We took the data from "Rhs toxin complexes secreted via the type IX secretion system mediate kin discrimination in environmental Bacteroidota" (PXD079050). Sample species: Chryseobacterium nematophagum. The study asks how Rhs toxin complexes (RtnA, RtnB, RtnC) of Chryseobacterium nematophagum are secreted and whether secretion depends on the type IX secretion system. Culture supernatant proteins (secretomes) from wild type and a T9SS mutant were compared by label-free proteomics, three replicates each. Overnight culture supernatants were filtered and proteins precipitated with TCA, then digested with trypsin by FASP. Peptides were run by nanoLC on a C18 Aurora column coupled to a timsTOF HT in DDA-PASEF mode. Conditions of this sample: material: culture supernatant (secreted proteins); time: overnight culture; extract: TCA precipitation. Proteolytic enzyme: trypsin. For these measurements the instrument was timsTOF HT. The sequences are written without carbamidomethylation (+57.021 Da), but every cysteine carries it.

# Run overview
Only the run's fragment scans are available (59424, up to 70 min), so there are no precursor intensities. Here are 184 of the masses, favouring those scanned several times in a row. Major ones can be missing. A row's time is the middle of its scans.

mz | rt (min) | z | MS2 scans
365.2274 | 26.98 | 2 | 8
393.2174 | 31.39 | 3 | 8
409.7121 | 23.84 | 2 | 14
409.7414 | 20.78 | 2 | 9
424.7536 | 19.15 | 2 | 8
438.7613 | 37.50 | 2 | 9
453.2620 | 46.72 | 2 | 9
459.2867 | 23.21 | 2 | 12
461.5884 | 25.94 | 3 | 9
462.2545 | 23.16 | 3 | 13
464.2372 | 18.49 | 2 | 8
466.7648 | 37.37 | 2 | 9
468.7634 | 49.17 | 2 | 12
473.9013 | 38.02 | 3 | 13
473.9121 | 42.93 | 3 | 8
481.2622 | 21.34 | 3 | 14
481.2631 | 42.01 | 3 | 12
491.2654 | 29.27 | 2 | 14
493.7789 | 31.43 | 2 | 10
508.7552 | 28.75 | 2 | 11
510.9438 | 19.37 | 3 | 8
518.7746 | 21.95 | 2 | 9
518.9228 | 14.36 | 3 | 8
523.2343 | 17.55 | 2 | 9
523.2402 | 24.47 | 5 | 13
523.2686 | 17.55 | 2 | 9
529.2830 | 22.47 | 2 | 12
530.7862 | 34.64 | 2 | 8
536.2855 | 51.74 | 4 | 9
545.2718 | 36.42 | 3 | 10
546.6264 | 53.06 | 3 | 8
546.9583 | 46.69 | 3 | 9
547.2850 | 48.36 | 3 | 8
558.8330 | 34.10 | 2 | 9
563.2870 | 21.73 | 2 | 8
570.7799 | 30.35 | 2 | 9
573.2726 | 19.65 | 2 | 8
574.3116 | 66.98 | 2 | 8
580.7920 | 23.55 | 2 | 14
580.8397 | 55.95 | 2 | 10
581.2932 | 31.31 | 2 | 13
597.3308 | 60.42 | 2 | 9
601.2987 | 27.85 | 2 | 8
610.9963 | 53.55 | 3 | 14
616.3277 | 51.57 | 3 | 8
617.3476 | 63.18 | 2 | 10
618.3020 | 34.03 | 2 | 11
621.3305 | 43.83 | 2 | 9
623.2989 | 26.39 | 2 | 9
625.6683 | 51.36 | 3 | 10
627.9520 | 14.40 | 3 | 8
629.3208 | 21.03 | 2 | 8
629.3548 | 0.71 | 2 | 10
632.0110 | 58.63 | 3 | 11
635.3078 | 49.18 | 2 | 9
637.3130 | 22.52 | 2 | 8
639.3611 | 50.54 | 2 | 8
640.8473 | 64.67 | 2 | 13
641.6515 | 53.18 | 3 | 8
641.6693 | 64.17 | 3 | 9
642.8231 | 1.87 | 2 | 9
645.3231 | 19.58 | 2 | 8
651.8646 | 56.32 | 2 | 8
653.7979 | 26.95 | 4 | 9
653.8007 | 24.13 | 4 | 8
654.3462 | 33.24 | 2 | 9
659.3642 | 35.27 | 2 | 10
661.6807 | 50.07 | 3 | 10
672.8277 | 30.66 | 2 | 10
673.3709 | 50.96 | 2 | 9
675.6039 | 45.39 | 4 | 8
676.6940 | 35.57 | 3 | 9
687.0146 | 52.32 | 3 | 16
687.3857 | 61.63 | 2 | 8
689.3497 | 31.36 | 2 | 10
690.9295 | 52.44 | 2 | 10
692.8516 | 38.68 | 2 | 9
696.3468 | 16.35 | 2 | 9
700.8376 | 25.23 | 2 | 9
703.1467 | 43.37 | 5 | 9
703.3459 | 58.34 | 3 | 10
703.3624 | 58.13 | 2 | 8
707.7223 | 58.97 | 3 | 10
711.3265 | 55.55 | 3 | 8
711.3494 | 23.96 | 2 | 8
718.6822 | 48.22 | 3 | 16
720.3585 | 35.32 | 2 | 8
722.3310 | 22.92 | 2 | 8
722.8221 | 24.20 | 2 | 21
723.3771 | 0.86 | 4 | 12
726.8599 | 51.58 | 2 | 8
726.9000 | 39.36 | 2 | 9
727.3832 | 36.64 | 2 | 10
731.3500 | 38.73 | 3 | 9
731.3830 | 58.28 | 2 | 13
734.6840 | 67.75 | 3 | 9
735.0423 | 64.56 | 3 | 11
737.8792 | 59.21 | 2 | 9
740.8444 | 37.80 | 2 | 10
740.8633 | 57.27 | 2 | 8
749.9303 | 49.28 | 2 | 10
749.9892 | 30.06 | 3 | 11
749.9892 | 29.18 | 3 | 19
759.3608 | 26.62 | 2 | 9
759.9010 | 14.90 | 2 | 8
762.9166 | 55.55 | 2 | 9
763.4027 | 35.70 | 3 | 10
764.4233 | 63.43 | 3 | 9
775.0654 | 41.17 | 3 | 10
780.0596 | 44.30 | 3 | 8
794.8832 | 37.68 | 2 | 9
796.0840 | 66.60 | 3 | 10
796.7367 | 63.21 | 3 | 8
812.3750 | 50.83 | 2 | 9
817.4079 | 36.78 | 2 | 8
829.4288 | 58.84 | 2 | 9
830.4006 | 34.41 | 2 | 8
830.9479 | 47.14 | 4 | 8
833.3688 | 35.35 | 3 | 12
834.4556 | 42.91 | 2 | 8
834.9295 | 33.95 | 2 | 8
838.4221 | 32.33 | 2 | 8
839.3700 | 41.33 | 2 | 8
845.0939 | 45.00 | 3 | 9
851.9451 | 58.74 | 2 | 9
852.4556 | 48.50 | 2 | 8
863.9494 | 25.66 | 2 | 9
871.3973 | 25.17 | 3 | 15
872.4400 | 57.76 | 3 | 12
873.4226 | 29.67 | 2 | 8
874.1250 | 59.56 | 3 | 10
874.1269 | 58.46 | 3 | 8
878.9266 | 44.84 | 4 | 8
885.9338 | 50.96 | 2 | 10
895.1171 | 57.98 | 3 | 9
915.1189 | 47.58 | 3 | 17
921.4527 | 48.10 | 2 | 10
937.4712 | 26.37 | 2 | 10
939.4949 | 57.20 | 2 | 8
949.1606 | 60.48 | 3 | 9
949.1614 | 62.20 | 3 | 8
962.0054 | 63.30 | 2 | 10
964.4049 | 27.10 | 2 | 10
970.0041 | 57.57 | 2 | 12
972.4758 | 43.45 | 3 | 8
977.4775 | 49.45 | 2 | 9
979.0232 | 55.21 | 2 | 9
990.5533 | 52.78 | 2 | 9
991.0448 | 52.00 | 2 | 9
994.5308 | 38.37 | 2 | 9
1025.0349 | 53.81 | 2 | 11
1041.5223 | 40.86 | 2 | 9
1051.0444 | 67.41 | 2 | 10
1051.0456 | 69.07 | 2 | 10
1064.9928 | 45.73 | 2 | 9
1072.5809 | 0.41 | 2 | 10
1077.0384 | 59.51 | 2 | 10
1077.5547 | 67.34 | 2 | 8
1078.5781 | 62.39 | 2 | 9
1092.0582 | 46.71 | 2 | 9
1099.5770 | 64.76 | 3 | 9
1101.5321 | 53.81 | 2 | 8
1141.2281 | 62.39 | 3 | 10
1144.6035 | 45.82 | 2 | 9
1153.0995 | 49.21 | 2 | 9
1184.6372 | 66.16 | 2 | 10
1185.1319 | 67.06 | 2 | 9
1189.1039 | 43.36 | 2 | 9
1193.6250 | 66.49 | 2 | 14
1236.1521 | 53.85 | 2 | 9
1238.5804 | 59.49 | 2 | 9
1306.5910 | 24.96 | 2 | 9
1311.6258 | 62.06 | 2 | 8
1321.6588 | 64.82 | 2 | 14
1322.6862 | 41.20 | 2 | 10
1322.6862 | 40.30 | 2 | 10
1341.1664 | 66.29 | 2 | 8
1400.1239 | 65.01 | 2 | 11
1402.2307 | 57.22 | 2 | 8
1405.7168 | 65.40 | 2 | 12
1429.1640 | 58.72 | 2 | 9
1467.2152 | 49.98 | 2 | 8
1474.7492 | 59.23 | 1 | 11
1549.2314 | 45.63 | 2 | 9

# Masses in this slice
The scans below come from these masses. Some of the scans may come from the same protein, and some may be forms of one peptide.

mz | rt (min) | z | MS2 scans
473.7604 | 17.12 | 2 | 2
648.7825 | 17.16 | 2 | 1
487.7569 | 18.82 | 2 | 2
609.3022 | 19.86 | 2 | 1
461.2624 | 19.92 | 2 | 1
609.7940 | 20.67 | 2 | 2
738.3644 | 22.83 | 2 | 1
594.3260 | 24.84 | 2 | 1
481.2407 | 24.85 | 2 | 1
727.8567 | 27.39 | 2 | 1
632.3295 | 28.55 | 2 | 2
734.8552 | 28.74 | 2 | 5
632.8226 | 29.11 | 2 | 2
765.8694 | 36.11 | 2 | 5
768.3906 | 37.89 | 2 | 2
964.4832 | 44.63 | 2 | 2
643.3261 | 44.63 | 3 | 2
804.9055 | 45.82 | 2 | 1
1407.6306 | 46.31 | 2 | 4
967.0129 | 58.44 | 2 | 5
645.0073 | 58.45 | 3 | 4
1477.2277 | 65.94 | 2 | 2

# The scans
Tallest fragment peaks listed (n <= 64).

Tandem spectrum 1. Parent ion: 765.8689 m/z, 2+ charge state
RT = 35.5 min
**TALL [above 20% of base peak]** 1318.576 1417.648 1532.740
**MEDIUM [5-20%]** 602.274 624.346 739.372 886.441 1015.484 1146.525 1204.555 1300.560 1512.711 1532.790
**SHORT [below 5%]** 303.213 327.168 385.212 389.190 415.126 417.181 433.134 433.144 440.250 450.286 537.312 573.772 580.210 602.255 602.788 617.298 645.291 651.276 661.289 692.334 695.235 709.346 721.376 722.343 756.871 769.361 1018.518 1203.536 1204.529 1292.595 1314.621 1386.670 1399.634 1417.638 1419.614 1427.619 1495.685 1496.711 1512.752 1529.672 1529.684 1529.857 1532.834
Call: LVN[+0.9840]GMEFDSSFKR
Posterior probability: 0.99
From: peptidylprolyl isomerase (D1632_09790, A0A3M7LFE4)
What each peak is:
y2	303.21
b4	385.21
y3	450.29
y4	537.31
y9++	573.77
y10++	602.27
a6	617.30
y5	624.35
b6	645.29
y11-NH3++	651.28
y6-NH3	722.34
y6	739.37
parent-H2O++	756.87
y7	886.44
y8	1015.48
y9	1146.53
y10	1203.54
y10 isotope	1204.53
y11-H2O	1300.56
y11	1318.58
y12-H2O	1399.63
y12	1417.64

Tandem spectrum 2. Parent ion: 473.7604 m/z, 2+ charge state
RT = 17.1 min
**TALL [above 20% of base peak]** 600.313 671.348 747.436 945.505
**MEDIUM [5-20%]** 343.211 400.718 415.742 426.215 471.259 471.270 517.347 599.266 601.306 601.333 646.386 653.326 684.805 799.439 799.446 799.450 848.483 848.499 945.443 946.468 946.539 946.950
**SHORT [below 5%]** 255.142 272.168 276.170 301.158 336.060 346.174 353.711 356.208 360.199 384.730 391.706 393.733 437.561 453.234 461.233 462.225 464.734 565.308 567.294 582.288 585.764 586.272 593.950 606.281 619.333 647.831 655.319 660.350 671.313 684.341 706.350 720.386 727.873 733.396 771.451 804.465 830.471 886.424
Call: FKAEQAPR
Posterior probability: 0.99
From: MACPF domain-containing protein (D1632_02700, A0A3M7LDU7)
What each peak is:
y2-NH3	255.14
y2	272.17
b2	276.17
y3	343.21
y7-NH3++	391.71
y4	471.27
y5	600.31
y6-H2O	653.33
y6	671.35
y7	799.44

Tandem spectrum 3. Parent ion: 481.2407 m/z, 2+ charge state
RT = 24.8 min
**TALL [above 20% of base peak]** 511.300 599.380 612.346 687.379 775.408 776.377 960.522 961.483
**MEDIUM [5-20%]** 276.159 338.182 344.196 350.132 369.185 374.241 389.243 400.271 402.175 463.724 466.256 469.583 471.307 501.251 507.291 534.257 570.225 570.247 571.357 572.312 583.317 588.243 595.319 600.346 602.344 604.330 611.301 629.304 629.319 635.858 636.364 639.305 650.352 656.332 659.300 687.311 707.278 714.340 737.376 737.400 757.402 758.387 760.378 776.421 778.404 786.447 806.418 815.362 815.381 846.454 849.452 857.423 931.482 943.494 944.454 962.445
Call: DAYTHVQK
Posterior probability: 0.99
From: Thioredoxin peroxidase (D1632_09930, A0A3M7LD33)
What each peak is:
int(THV)	338.18
b3	350.13
y3	374.24
int(YTH)	402.18
int(YTHV)	501.25
y4	511.30
b5-H2O	570.23
b5	588.24
y5-NH3	595.32
y5	612.35
b6	687.31
y6-H2O	757.40
y6-NH3	758.39
y6	775.41
b7	815.36
y7	846.45

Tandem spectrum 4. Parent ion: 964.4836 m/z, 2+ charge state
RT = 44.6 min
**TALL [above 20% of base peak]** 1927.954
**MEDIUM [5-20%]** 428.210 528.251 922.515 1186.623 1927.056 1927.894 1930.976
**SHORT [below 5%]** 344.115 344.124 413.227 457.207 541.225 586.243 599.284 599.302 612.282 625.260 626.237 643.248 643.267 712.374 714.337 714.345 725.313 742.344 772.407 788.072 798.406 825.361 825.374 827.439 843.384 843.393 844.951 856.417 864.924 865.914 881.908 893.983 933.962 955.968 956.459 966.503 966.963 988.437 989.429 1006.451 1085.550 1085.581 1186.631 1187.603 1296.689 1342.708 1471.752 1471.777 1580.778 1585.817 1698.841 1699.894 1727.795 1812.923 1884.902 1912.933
Call: DNGGIEGVTYPLLADTHR
Posterior probability: 0.99
From: Thioredoxin peroxidase (D1632_09930, A0A3M7LD33)
What each peak is:
b4	344.12
y3	413.23
b5	457.21
y4	528.25
b6	586.24
y5	599.28
b7-H2O	625.26
b7-NH3	626.24
b7	643.27
y6	712.37
a8	714.35
b8-NH3	725.31
b8	742.34
b9-H2O	825.37
b9	843.38
y8	922.52
parent-NH3++	955.97
b10-H2O	988.44
b10-NH3	989.43
b10	1006.45
y9	1085.58
y10	1186.62
y12	1342.71
y13	1471.75
y17	1812.92
parent	1927.95

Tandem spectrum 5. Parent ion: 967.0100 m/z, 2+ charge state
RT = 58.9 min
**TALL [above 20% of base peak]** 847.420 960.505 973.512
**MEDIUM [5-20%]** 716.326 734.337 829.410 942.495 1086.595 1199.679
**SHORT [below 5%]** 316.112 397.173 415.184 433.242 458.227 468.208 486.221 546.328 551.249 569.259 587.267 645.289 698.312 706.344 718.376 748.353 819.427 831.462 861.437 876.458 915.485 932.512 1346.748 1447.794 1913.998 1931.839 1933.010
Call: EGEVATFLIPPALAYGER
Posterior probability: 0.90
From: peptidylprolyl isomerase (D1632_09790, A0A3M7LFE4)
What each peak is:
b3	316.11
b4-H2O	397.17
b4	415.18
int(ATFL)	433.24
a5	458.23
b5-H2O	468.21
b5	486.22
b6-H2O	569.26
b6	587.27
a7	706.34
b7-H2O	716.33
b7	734.34
a8	819.43
b8-H2O	829.41
b8	847.42
y8	876.46
a9	932.51
b9-H2O	942.50
b9	960.51
y9	973.51
y10	1086.60
y11	1199.68
y12	1346.75
y13	1447.79
parent	1933.01

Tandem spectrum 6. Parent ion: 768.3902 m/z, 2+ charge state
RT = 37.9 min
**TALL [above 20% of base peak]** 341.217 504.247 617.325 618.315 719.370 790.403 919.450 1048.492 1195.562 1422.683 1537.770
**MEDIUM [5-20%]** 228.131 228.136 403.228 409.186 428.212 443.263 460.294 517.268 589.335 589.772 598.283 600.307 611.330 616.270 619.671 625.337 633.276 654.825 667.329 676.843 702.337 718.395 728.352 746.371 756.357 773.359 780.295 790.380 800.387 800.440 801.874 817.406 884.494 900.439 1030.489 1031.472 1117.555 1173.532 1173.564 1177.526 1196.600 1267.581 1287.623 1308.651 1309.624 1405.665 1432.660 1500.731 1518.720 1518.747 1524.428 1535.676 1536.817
Call: INIFEEATTNQQK
Posterior probability: 0.99
From: Thioredoxin peroxidase (D1632_09930, A0A3M7LD33)
What each peak is:
b2	228.14
b3	341.22
y3	403.23
int(NIFE)	504.25
y4	517.27
a5	589.34
y10-NH3++	589.77
y10++	598.28
b5-NH3	600.31
b5	617.33
y5	618.32
y11++	654.83
y6-NH3	702.34
y6	719.37
b6-H2O	728.35
b6	746.37
y7	790.40
b7-NH3	800.39
b7	817.41
b8-H2O	900.44
y8	919.45
y9-H2O	1030.49
y9-NH3	1031.47
y9	1048.49
y10-H2O	1177.53
y10	1195.56
y11	1308.65
y12-NH3	1405.67
y12	1422.68

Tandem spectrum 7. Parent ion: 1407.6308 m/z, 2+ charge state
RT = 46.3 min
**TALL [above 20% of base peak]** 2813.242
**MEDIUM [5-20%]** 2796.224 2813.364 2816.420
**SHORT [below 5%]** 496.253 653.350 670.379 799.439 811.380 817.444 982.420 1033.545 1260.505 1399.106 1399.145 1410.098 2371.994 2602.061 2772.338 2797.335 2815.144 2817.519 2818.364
Call: LVTENIFSQEYTEDYGDNAESYAR
Posterior probability: 0.90
From: MACPF domain-containing protein (D1632_02700, A0A3M7LDU7)
What each peak is:
y4	496.25
b6-NH3	653.35
b6	670.38
b7-H2O	799.44
b7	817.44
y9	982.42
y11	1260.51
parent-NH3++	1399.11
y20	2371.99
y22	2602.06

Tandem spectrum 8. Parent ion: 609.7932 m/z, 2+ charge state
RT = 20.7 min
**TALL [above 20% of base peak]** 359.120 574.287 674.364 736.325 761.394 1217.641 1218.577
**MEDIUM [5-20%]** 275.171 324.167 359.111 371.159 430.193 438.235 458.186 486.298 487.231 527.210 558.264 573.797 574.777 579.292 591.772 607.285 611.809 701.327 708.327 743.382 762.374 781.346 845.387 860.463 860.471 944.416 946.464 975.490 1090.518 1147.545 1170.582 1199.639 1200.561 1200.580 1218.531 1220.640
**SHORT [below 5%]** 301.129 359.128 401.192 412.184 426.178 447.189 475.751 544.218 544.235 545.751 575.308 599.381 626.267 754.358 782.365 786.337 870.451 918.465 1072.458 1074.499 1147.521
Call: AGDN[+0.9840]VSVHYAGK
Posterior probability: 0.99
From: peptidylprolyl isomerase (D1632_09790, A0A3M7LFE4)
What each peak is:
y3	275.17
int(SVH)	324.17
b4	359.12
a5	430.19
y4	438.24
b5	458.19
int(SVHY)	487.23
b6-H2O	527.21
y5-NH3	558.26
y6	674.36
y7-H2O	743.38
y7	761.39
b8	781.35
y8	860.46
b9	944.42
y9	975.49
y10	1090.52
y11	1147.55
parent	1218.58

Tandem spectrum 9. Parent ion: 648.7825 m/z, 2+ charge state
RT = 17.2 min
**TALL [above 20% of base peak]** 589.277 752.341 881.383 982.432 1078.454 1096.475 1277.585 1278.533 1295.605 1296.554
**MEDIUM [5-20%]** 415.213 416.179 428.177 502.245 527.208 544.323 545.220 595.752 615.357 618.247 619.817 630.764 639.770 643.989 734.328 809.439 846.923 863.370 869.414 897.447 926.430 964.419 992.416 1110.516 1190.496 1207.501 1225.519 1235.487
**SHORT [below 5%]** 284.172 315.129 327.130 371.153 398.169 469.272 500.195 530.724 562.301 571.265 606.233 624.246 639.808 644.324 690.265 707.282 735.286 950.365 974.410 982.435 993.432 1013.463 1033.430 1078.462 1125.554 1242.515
Call: AENTEYSSMHK
Posterior probability: 0.99
From: MACPF domain-containing protein (D1632_02700, A0A3M7LDU7)
What each peak is:
y2	284.17
b3	315.13
b4-H2O	398.17
y3	415.21
b4	416.18
y4	502.25
b5-H2O	527.21
b5	545.22
y5-H2O	571.27
y5	589.28
parent-H2O++	639.77
y6-H2O	734.33
y6	752.34
y7-H2O	863.37
y7	881.38
y8-H2O	964.42
y8	982.43
y9-H2O	1078.46
y9	1096.48
y10-H2O	1207.50
y10	1225.52
parent	1296.55

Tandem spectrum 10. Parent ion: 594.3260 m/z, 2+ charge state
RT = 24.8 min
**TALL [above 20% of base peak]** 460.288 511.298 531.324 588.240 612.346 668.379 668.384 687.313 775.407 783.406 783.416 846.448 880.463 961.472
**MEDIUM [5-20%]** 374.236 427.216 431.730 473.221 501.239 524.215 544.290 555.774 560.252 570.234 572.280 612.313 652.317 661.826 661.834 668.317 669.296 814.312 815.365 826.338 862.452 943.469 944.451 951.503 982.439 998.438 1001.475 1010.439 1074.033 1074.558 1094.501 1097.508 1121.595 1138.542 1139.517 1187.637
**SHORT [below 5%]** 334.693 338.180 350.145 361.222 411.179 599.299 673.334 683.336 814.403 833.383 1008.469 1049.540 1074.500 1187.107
Relative to scan 3, the neutral mass is about 226.17 Da heavier. Shared peaks include scan 3's y3, y4, y5, y6 and y7. Moved by the same mass: scan 3's b5 to 814.40 (b7 here).
Call: LIDAYTHVQK
Posterior probability: 0.99
From: Thioredoxin peroxidase (D1632_09930, A0A3M7LD33)
What each peak is:
int(THV)	338.18
y3	374.24
y4	511.30
y5	612.35
y6	775.41
b7	814.40
y7	846.45
y8-H2O	943.47
y8-NH3	944.45
y8	961.47
y9	1074.56
parent	1187.64

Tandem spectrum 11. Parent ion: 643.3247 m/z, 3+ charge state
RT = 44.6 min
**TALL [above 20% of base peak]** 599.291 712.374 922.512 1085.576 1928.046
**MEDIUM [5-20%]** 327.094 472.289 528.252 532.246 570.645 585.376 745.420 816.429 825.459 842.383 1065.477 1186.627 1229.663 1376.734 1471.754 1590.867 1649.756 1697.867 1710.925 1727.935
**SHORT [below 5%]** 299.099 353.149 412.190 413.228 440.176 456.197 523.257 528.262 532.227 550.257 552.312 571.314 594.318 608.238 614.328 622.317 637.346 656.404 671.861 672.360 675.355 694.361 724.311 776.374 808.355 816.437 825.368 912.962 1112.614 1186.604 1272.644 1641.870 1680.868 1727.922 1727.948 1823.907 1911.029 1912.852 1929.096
The same neutral mass as scan 4, in a different charge state and at about the same time. Shared peaks include that scan's y3, y4, y5, y6, y8, y9, y10 and y13.
Call: DNGGIEGVTYPLLADTHR
Posterior probability: 0.99
From: Thioredoxin peroxidase (D1632_09930, A0A3M7LD33)
What each peak is:
b4-NH3	327.09
y3	413.23
b5-NH3	440.18
y4	528.25
y5	599.29
y12++	671.86
y12++ isotope	672.36
y6-H2O	694.36
y6	712.37
b9-H2O	825.37
y7	825.46
y8	922.51
y9	1085.58
y10	1186.63
y13	1471.75
y15	1641.87
y16-H2O	1680.87

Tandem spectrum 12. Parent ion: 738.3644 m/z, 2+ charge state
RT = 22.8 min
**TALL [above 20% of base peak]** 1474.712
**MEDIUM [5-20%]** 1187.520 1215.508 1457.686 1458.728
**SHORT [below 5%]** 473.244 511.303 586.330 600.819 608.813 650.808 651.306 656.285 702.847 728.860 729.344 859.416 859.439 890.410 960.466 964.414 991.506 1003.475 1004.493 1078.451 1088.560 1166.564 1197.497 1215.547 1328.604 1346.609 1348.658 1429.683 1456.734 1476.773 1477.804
Call: AGMQKTESGLYYK
Posterior probability: 0.90
From: peptidylprolyl isomerase (D1632_09790, A0A3M7LFE4)
What each peak is:
y3	473.24
y4	586.33
y10++	608.81
y12++	702.85
parent-H2O++	729.34
y7	859.42
b9	890.41
y8	960.47
b10	1003.48
y9	1088.56
b11	1166.56

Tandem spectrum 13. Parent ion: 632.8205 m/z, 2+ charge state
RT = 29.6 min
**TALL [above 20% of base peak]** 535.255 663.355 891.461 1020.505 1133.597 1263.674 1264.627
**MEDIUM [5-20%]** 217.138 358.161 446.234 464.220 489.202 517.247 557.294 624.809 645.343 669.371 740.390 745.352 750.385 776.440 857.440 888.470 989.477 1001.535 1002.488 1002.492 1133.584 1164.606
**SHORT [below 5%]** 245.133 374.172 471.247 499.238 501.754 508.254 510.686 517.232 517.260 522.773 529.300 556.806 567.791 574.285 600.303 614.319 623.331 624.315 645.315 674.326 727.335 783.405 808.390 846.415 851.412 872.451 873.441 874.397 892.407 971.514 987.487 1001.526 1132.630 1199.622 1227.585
Call: MLEDLKAGMQ[+0.9840]K
Posterior probability: 0.98
From: peptidylprolyl isomerase (D1632_09790, A0A3M7LFE4)
What each peak is:
a2	217.14
b2	245.13
int(LED)	358.16
b3	374.17
y8++	446.23
y4	464.22
int(LEDL)	471.25
b4	489.20
y9-H2O++	501.75
y5	535.26
parent-NH3++	624.32
y6	663.36
y7	776.44
b7-H2O	783.41
y8-H2O	873.44
y8	891.46
b9	989.48
y9-H2O	1002.49
y9	1020.51
y10	1133.58
parent	1264.63

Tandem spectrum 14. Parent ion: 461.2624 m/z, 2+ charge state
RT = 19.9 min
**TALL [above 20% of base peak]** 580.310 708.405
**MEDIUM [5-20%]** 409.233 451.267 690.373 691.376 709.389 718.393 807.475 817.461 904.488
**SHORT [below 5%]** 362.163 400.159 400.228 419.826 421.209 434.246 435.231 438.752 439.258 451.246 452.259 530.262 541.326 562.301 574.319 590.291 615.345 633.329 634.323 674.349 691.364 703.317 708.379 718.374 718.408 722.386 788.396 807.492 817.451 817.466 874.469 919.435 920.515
Call: NVKEYIR
Posterior probability: 0.99
From: Thioredoxin peroxidase (D1632_09930, A0A3M7LD33)
What each peak is:
int(KEY)	421.21
y3-NH3	434.25
y3	451.27
parent-H2O++	452.26
y4-H2O	562.30
y4	580.31
b5	634.32
y5-NH3	691.38
y5	708.41
y6	807.48

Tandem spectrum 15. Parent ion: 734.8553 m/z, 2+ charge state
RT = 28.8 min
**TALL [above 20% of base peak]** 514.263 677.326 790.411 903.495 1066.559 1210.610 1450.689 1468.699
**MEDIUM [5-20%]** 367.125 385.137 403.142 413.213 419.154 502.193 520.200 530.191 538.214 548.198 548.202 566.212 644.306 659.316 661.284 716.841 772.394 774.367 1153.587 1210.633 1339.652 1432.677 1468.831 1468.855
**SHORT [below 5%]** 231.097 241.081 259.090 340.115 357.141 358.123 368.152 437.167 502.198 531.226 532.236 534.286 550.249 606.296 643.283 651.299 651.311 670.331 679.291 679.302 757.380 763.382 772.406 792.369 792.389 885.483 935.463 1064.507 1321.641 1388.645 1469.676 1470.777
Call: EEGSYLLYTHEK
Posterior probability: 0.99
From: MACPF domain-containing protein (D1632_02700, A0A3M7LDU7)
What each peak is:
a2	231.10
b2-H2O	241.08
b2	259.09
b4-H2O	385.14
b4	403.14
y3	413.21
int(EGSY)	437.17
y4	514.26
a5	538.21
b5-H2O	548.20
b5	566.21
a6	651.30
y5-H2O	659.32
b6-H2O	661.28
y11++	670.33
y5	677.33
b6	679.29
y6-H2O	772.39
b7-H2O	774.37
y6	790.41
b7	792.37
y7-H2O	885.48
y7	903.50
y8	1066.56
y9	1153.59
y10	1210.61
y11-H2O	1321.64
y11	1339.65
parent	1468.70

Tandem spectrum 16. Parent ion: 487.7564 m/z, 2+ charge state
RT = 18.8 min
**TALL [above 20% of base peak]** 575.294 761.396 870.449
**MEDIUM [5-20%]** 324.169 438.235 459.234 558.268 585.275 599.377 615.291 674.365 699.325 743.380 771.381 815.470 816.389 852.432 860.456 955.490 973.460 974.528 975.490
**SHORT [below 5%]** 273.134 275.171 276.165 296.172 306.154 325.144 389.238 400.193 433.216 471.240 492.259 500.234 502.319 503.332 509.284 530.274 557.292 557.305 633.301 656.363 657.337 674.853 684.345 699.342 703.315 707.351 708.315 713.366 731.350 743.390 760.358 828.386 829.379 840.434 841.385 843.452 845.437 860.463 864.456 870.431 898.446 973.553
Against scan 8, this peptide measures about 244.07 Da lighter. Recurring here: scan 8's y3, y4, y6, y7 and y8.
Call: NVSVHYAGK
Posterior probability: 0.99
From: peptidylprolyl isomerase (D1632_09790, A0A3M7LFE4)
What each peak is:
y3	275.17
int(SVH-H2O)	306.15
int(SVH)	324.17
y4	438.24
y5-NH3	558.27
y5	575.29
y6-NH3	657.34
y6	674.37
y7-H2O	743.38
y7	761.40
b7	771.38
y8	860.46

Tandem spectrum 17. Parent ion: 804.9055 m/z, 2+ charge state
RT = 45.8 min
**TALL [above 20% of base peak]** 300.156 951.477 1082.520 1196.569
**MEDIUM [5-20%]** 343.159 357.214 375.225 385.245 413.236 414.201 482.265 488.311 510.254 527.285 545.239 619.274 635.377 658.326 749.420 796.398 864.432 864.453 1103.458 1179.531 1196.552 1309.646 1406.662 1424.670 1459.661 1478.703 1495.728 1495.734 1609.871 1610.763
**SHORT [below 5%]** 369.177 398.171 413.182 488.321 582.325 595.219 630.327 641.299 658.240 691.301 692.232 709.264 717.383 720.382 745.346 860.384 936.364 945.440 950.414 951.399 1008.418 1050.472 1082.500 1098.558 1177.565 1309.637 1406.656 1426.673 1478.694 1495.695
Call: IADINMSDNFIEVK
Posterior probability: 0.99
From: M1 family peptidase (D1632_02925, A0A3M7LHB6)
What each peak is:
b3	300.16
int(DIN)	343.16
y3-H2O	357.21
y3	375.23
a4	385.25
b4	413.24
int(ADIN)	414.20
y4	488.31
b5-NH3	510.25
b5	527.29
a6	630.33
y5	635.38
b6-NH3	641.30
b6	658.33
b7	745.35
y6	749.42
parent-NH3++	796.40
b8	860.38
y7	864.45
y8	951.48
y9	1082.52
y10-NH3	1179.53
y10	1196.57
y11	1309.65
y12-H2O	1406.66
y12	1424.67
y13-NH3	1478.69
y13	1495.70

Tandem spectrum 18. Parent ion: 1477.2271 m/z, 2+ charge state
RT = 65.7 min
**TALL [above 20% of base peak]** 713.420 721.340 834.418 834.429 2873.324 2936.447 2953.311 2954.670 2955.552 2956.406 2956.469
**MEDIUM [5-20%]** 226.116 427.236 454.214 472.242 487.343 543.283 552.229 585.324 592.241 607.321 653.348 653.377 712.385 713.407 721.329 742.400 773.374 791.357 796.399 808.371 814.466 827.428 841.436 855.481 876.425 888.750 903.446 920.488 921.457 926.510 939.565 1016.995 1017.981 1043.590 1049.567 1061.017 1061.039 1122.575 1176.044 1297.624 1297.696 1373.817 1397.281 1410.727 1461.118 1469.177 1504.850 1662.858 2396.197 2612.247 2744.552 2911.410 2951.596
Call: DILTDYLSPEFIQ[+0.9840]DMQTQTPEQIVK
Posterior probability: 0.50
Other contenders: DILTDYLSPEFIQDMQ[+0.9840]TQTPEQIVK (0.30)
From: MACPF domain-containing protein (D1632_02700, A0A3M7LDU7), if the peptide is right
What each peak is, assuming the first:
y6	713.42
b6	721.34
y7	814.47
b7	834.43
b8-H2O	903.45
b8	921.46
y17++	1017.00
y9	1043.59
y22-H2O++	1297.62
y24-H2O++	1410.73
y20	2396.20
y22	2612.25

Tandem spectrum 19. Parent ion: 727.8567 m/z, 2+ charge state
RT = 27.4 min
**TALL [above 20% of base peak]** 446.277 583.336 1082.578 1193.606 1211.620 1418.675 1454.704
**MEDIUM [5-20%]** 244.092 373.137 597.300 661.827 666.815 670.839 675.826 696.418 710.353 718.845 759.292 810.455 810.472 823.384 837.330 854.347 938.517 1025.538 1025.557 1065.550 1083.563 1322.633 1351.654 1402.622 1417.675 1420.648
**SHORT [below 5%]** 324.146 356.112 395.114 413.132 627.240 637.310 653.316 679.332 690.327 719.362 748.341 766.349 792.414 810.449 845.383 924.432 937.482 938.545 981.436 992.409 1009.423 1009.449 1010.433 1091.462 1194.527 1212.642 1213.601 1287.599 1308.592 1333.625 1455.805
Call: NEEGSQNIHWIK
Posterior probability: 0.99
From: M1 family peptidase (D1632_02925, A0A3M7LHB6)
What each peak is:
b2	244.09
int(HW)	324.15
b3-NH3	356.11
b3	373.14
b4-NH3	413.13
y3	446.28
y4	583.34
y10-H2O++	597.30
b6-H2O	627.24
y11-H2O++	661.83
y11++	670.84
y5	696.42
parent-H2O++	718.85
b7	759.29
y6	810.46
y7	938.52
a9	981.44
b9-NH3	992.41
b9	1009.42
y8	1025.56
y9-NH3	1065.55
y9	1082.58
y10-H2O	1193.61
y10	1211.62
b11	1308.59
y11-H2O	1322.63
parent	1454.70

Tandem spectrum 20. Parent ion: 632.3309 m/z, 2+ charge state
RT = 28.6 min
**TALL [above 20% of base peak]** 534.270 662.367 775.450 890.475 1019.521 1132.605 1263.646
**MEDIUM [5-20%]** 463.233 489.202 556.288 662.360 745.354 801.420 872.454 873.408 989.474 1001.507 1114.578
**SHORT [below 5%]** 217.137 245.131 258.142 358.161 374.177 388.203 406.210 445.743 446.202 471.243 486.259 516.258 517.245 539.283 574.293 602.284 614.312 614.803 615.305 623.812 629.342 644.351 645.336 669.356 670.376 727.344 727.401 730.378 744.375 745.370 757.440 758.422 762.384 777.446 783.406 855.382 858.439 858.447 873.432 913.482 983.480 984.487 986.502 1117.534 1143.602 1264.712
Against scan 13, the neutral mass is about 0.98 Da lighter. The peaks in common include that scan's b2, b3, b4 and b9. Shifted by that mass: scan 13's y4 to 463.23, y5 to 534.27, y6 to 662.37, y7 to 775.45, y8 to 890.48.
Call: MLEDLKAGMQK
Posterior probability: 0.99
From: peptidylprolyl isomerase (D1632_09790, A0A3M7LFE4)
What each peak is:
a2	217.14
b2	245.13
y2-NH3	258.14
int(LED)	358.16
b3	374.18
y3-H2O	388.20
y3	406.21
y8++	445.74
y4-NH3	446.20
y4	463.23
int(LEDL)	471.24
int(EDLK)	486.26
b4	489.20
y5-NH3	517.25
y5	534.27
a5	574.29
b5	602.28
parent-NH3++	623.81
y6-NH3	645.34
y6	662.37
b6	730.38
y7-NH3	758.42
y7	775.45
b7-H2O	783.41
b7	801.42
b8	858.44
y8-H2O	872.45
y8	890.48
b9	989.47
y9-H2O	1001.51
y9	1019.52
y10-H2O	1114.58
b10	1117.53
y10	1132.61
parent	1263.65

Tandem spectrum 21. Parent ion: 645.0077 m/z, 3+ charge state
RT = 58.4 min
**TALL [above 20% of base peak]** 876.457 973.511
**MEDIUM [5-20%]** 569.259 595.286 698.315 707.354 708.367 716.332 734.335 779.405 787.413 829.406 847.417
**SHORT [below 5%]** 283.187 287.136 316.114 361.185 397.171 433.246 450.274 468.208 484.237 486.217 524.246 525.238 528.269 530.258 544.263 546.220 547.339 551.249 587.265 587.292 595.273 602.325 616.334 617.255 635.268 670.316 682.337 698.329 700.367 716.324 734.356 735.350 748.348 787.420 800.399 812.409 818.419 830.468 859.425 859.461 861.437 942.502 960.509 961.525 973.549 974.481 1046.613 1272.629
Same neutral mass as scan 5, in a different charge state and at about the same time. Recurring here: scan 5's b3, b5, b6, b7, b8, b9, y8 and y9.
Call: EGEVATFLIPPALAYGER
Posterior probability: 0.99
From: peptidylprolyl isomerase (D1632_09790, A0A3M7LFE4)
What each peak is:
y2-NH3	287.14
b3	316.11
y3	361.19
b4-H2O	397.17
int(ATFL)	433.25
int(PPALA)	450.27
b5-H2O	468.21
b5	486.22
y4	524.25
b6-H2O	569.26
b6	587.27
y5	595.29
y6	708.37
b7-H2O	716.32
b7	734.34
y7	779.41
b8-H2O	829.41
b8	847.42
y8-NH3	859.43
y8	876.46
b9-H2O	942.50
b9	960.51
y9	973.51

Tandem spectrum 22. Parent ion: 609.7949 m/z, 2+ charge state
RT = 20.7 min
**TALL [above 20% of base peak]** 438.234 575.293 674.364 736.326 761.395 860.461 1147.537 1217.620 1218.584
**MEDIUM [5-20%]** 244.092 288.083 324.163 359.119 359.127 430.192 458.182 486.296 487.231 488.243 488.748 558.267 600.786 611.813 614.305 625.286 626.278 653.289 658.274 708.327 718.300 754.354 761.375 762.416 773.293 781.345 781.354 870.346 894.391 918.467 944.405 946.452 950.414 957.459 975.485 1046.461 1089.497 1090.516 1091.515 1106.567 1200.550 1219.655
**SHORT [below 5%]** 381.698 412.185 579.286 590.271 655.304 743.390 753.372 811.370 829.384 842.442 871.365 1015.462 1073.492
The same precursor as scan 8 and at about the same time. Shared peaks include scan 8's b9, y4, y6, y7, y8, y9, y10 and y11.
Call: AGDN[+0.9840]VSVHYAGK
Posterior probability: 0.99
From: peptidylprolyl isomerase (D1632_09790, A0A3M7LFE4)
What each peak is:
b3	244.09
int(GDN[+0.9840])	288.08
b4	359.12
a5	430.19
y4	438.23
b5	458.18
int(SVHY)	487.23
y9++	488.24
y5-NH3	558.27
y5	575.29
parent-H2O++	600.79
b7-H2O	626.28
y6	674.36
y7-H2O	743.39
y7	761.40
b8	781.35
y8-H2O	842.44
y8	860.46
b9	944.41
y9	975.49
b10	1015.46
y10-NH3	1073.49
y10	1090.52
y10 isotope	1091.52
y11	1147.54

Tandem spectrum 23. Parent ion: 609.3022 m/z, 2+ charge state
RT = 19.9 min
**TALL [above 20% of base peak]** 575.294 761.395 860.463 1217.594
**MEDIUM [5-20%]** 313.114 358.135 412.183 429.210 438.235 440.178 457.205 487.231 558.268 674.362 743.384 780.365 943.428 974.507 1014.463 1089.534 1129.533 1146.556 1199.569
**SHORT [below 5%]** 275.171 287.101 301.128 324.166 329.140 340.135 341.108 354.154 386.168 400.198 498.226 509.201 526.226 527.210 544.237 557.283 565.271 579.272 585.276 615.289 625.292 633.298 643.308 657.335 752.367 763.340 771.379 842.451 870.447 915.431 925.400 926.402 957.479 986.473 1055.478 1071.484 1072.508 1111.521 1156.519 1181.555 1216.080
Compared with scan 8, this peptide measures about 0.98 Da lighter. Recurring here: that scan's y3, y4, y6, y7 and y8. Shifted by that mass: scan 8's b4 to 358.14, b5 to 457.21, b8 to 780.37, b9 to 943.43, y9 to 974.51.
Call: AGDNVSVHYAGK
Posterior probability: 0.99
From: peptidylprolyl isomerase (D1632_09790, A0A3M7LFE4)
What each peak is:
y3	275.17
int(GDN)	287.10
int(HY)	301.13
int(SVH)	324.17
b4-NH3	341.11
b4	358.14
int(GDNV)	386.17
int(VHY)	400.20
a5	429.21
y4	438.24
b5-NH3	440.18
b5	457.21
int(SVHY)	487.23
b6-H2O	526.23
b6-NH3	527.21
b6	544.24
y5-NH3	558.27
y11-NH3++	565.27
y5	575.29
b7-H2O	625.29
b7	643.31
y6-NH3	657.34
y6	674.36
y7-H2O	743.38
a8	752.37
y7	761.40
b8-NH3	763.34
b8	780.37
y8-H2O	842.45
y8	860.46
a9	915.43
b9-NH3	926.40
b9	943.43
y9-NH3	957.48
y9	974.51
a10	986.47
b10	1014.46
b11	1071.48
y10-NH3	1072.51
y10	1089.53
y11-NH3	1129.53
y11	1146.56
parent	1217.59

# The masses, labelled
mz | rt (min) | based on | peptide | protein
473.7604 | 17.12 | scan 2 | FKAEQAPR | MACPF domain-containing protein (A0A3M7LDU7)
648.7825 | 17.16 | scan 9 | AENTEYSSMHK | MACPF domain-containing protein (A0A3M7LDU7)
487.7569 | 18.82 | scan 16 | NVSVHYAGK | peptidylprolyl isomerase (A0A3M7LFE4)
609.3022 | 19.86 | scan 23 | AGDNVSVHYAGK | peptidylprolyl isomerase (A0A3M7LFE4)
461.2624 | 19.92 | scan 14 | NVKEYIR | Thioredoxin peroxidase (A0A3M7LD33)
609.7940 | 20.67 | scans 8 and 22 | AGDN[+0.9840]VSVHYAGK | peptidylprolyl isomerase (A0A3M7LFE4)
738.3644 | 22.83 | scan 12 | AGMQKTESGLYYK | peptidylprolyl isomerase (A0A3M7LFE4)
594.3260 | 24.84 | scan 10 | LIDAYTHVQK | Thioredoxin peroxidase (A0A3M7LD33)
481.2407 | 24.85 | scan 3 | DAYTHVQK | Thioredoxin peroxidase (A0A3M7LD33)
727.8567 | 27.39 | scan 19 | NEEGSQNIHWIK | M1 family peptidase (A0A3M7LHB6)
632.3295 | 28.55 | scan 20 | MLEDLKAGMQK | peptidylprolyl isomerase (A0A3M7LFE4)
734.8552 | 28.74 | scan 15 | EEGSYLLYTHEK | MACPF domain-containing protein (A0A3M7LDU7)
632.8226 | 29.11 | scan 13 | MLEDLKAGMQ[+0.9840]K | peptidylprolyl isomerase (A0A3M7LFE4)
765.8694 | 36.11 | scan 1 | LVN[+0.9840]GMEFDSSFKR | peptidylprolyl isomerase (A0A3M7LFE4)
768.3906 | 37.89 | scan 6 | INIFEEATTNQQK | Thioredoxin peroxidase (A0A3M7LD33)
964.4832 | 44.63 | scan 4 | DNGGIEGVTYPLLADTHR | Thioredoxin peroxidase (A0A3M7LD33)
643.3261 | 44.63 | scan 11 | DNGGIEGVTYPLLADTHR | Thioredoxin peroxidase (A0A3M7LD33)
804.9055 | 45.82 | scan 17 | IADINMSDNFIEVK | M1 family peptidase (A0A3M7LHB6)
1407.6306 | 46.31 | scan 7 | LVTENIFSQEYTEDYGDNAESYAR | MACPF domain-containing protein (A0A3M7LDU7)
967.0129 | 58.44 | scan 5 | EGEVATFLIPPALAYGER | peptidylprolyl isomerase (A0A3M7LFE4)
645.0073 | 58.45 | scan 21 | EGEVATFLIPPALAYGER | peptidylprolyl isomerase (A0A3M7LFE4)
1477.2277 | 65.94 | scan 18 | DILTDYLSPEFIQ[+0.9840]DMQTQTPEQIVK (only a guess) | MACPF domain-containing protein (A0A3M7LDU7), if the peptide is right

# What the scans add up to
- Scans 1, 5, 8, 12, 13, 16, 20, 21, 22 and 23: 6 peptides of peptidylprolyl isomerase (D1632_09790, A0A3M7LFE4). These scans cover residues 224-242, 254-278 and 304-321 of its 343 residues.
- Scans 2, 7, 9 and 15: 4 peptides of MACPF domain-containing protein (D1632_02700, A0A3M7LDU7). These scans cover residues 34-44, 79-110 and 361-372 of its 460 residues. Scan 18 may belong here too.
- Scans 3, 4, 6, 10, 11 and 14: 5 peptides of Thioredoxin peroxidase (D1632_09930, A0A3M7LD33). These scans cover residues 25-37, 92-109 and 164-180 of its 210 residues.
- Scans 17 and 19: 2 peptides of M1 family peptidase (D1632_02925, A0A3M7LHB6). These scans cover residues 106-117 and 599-612 of its 612 residues.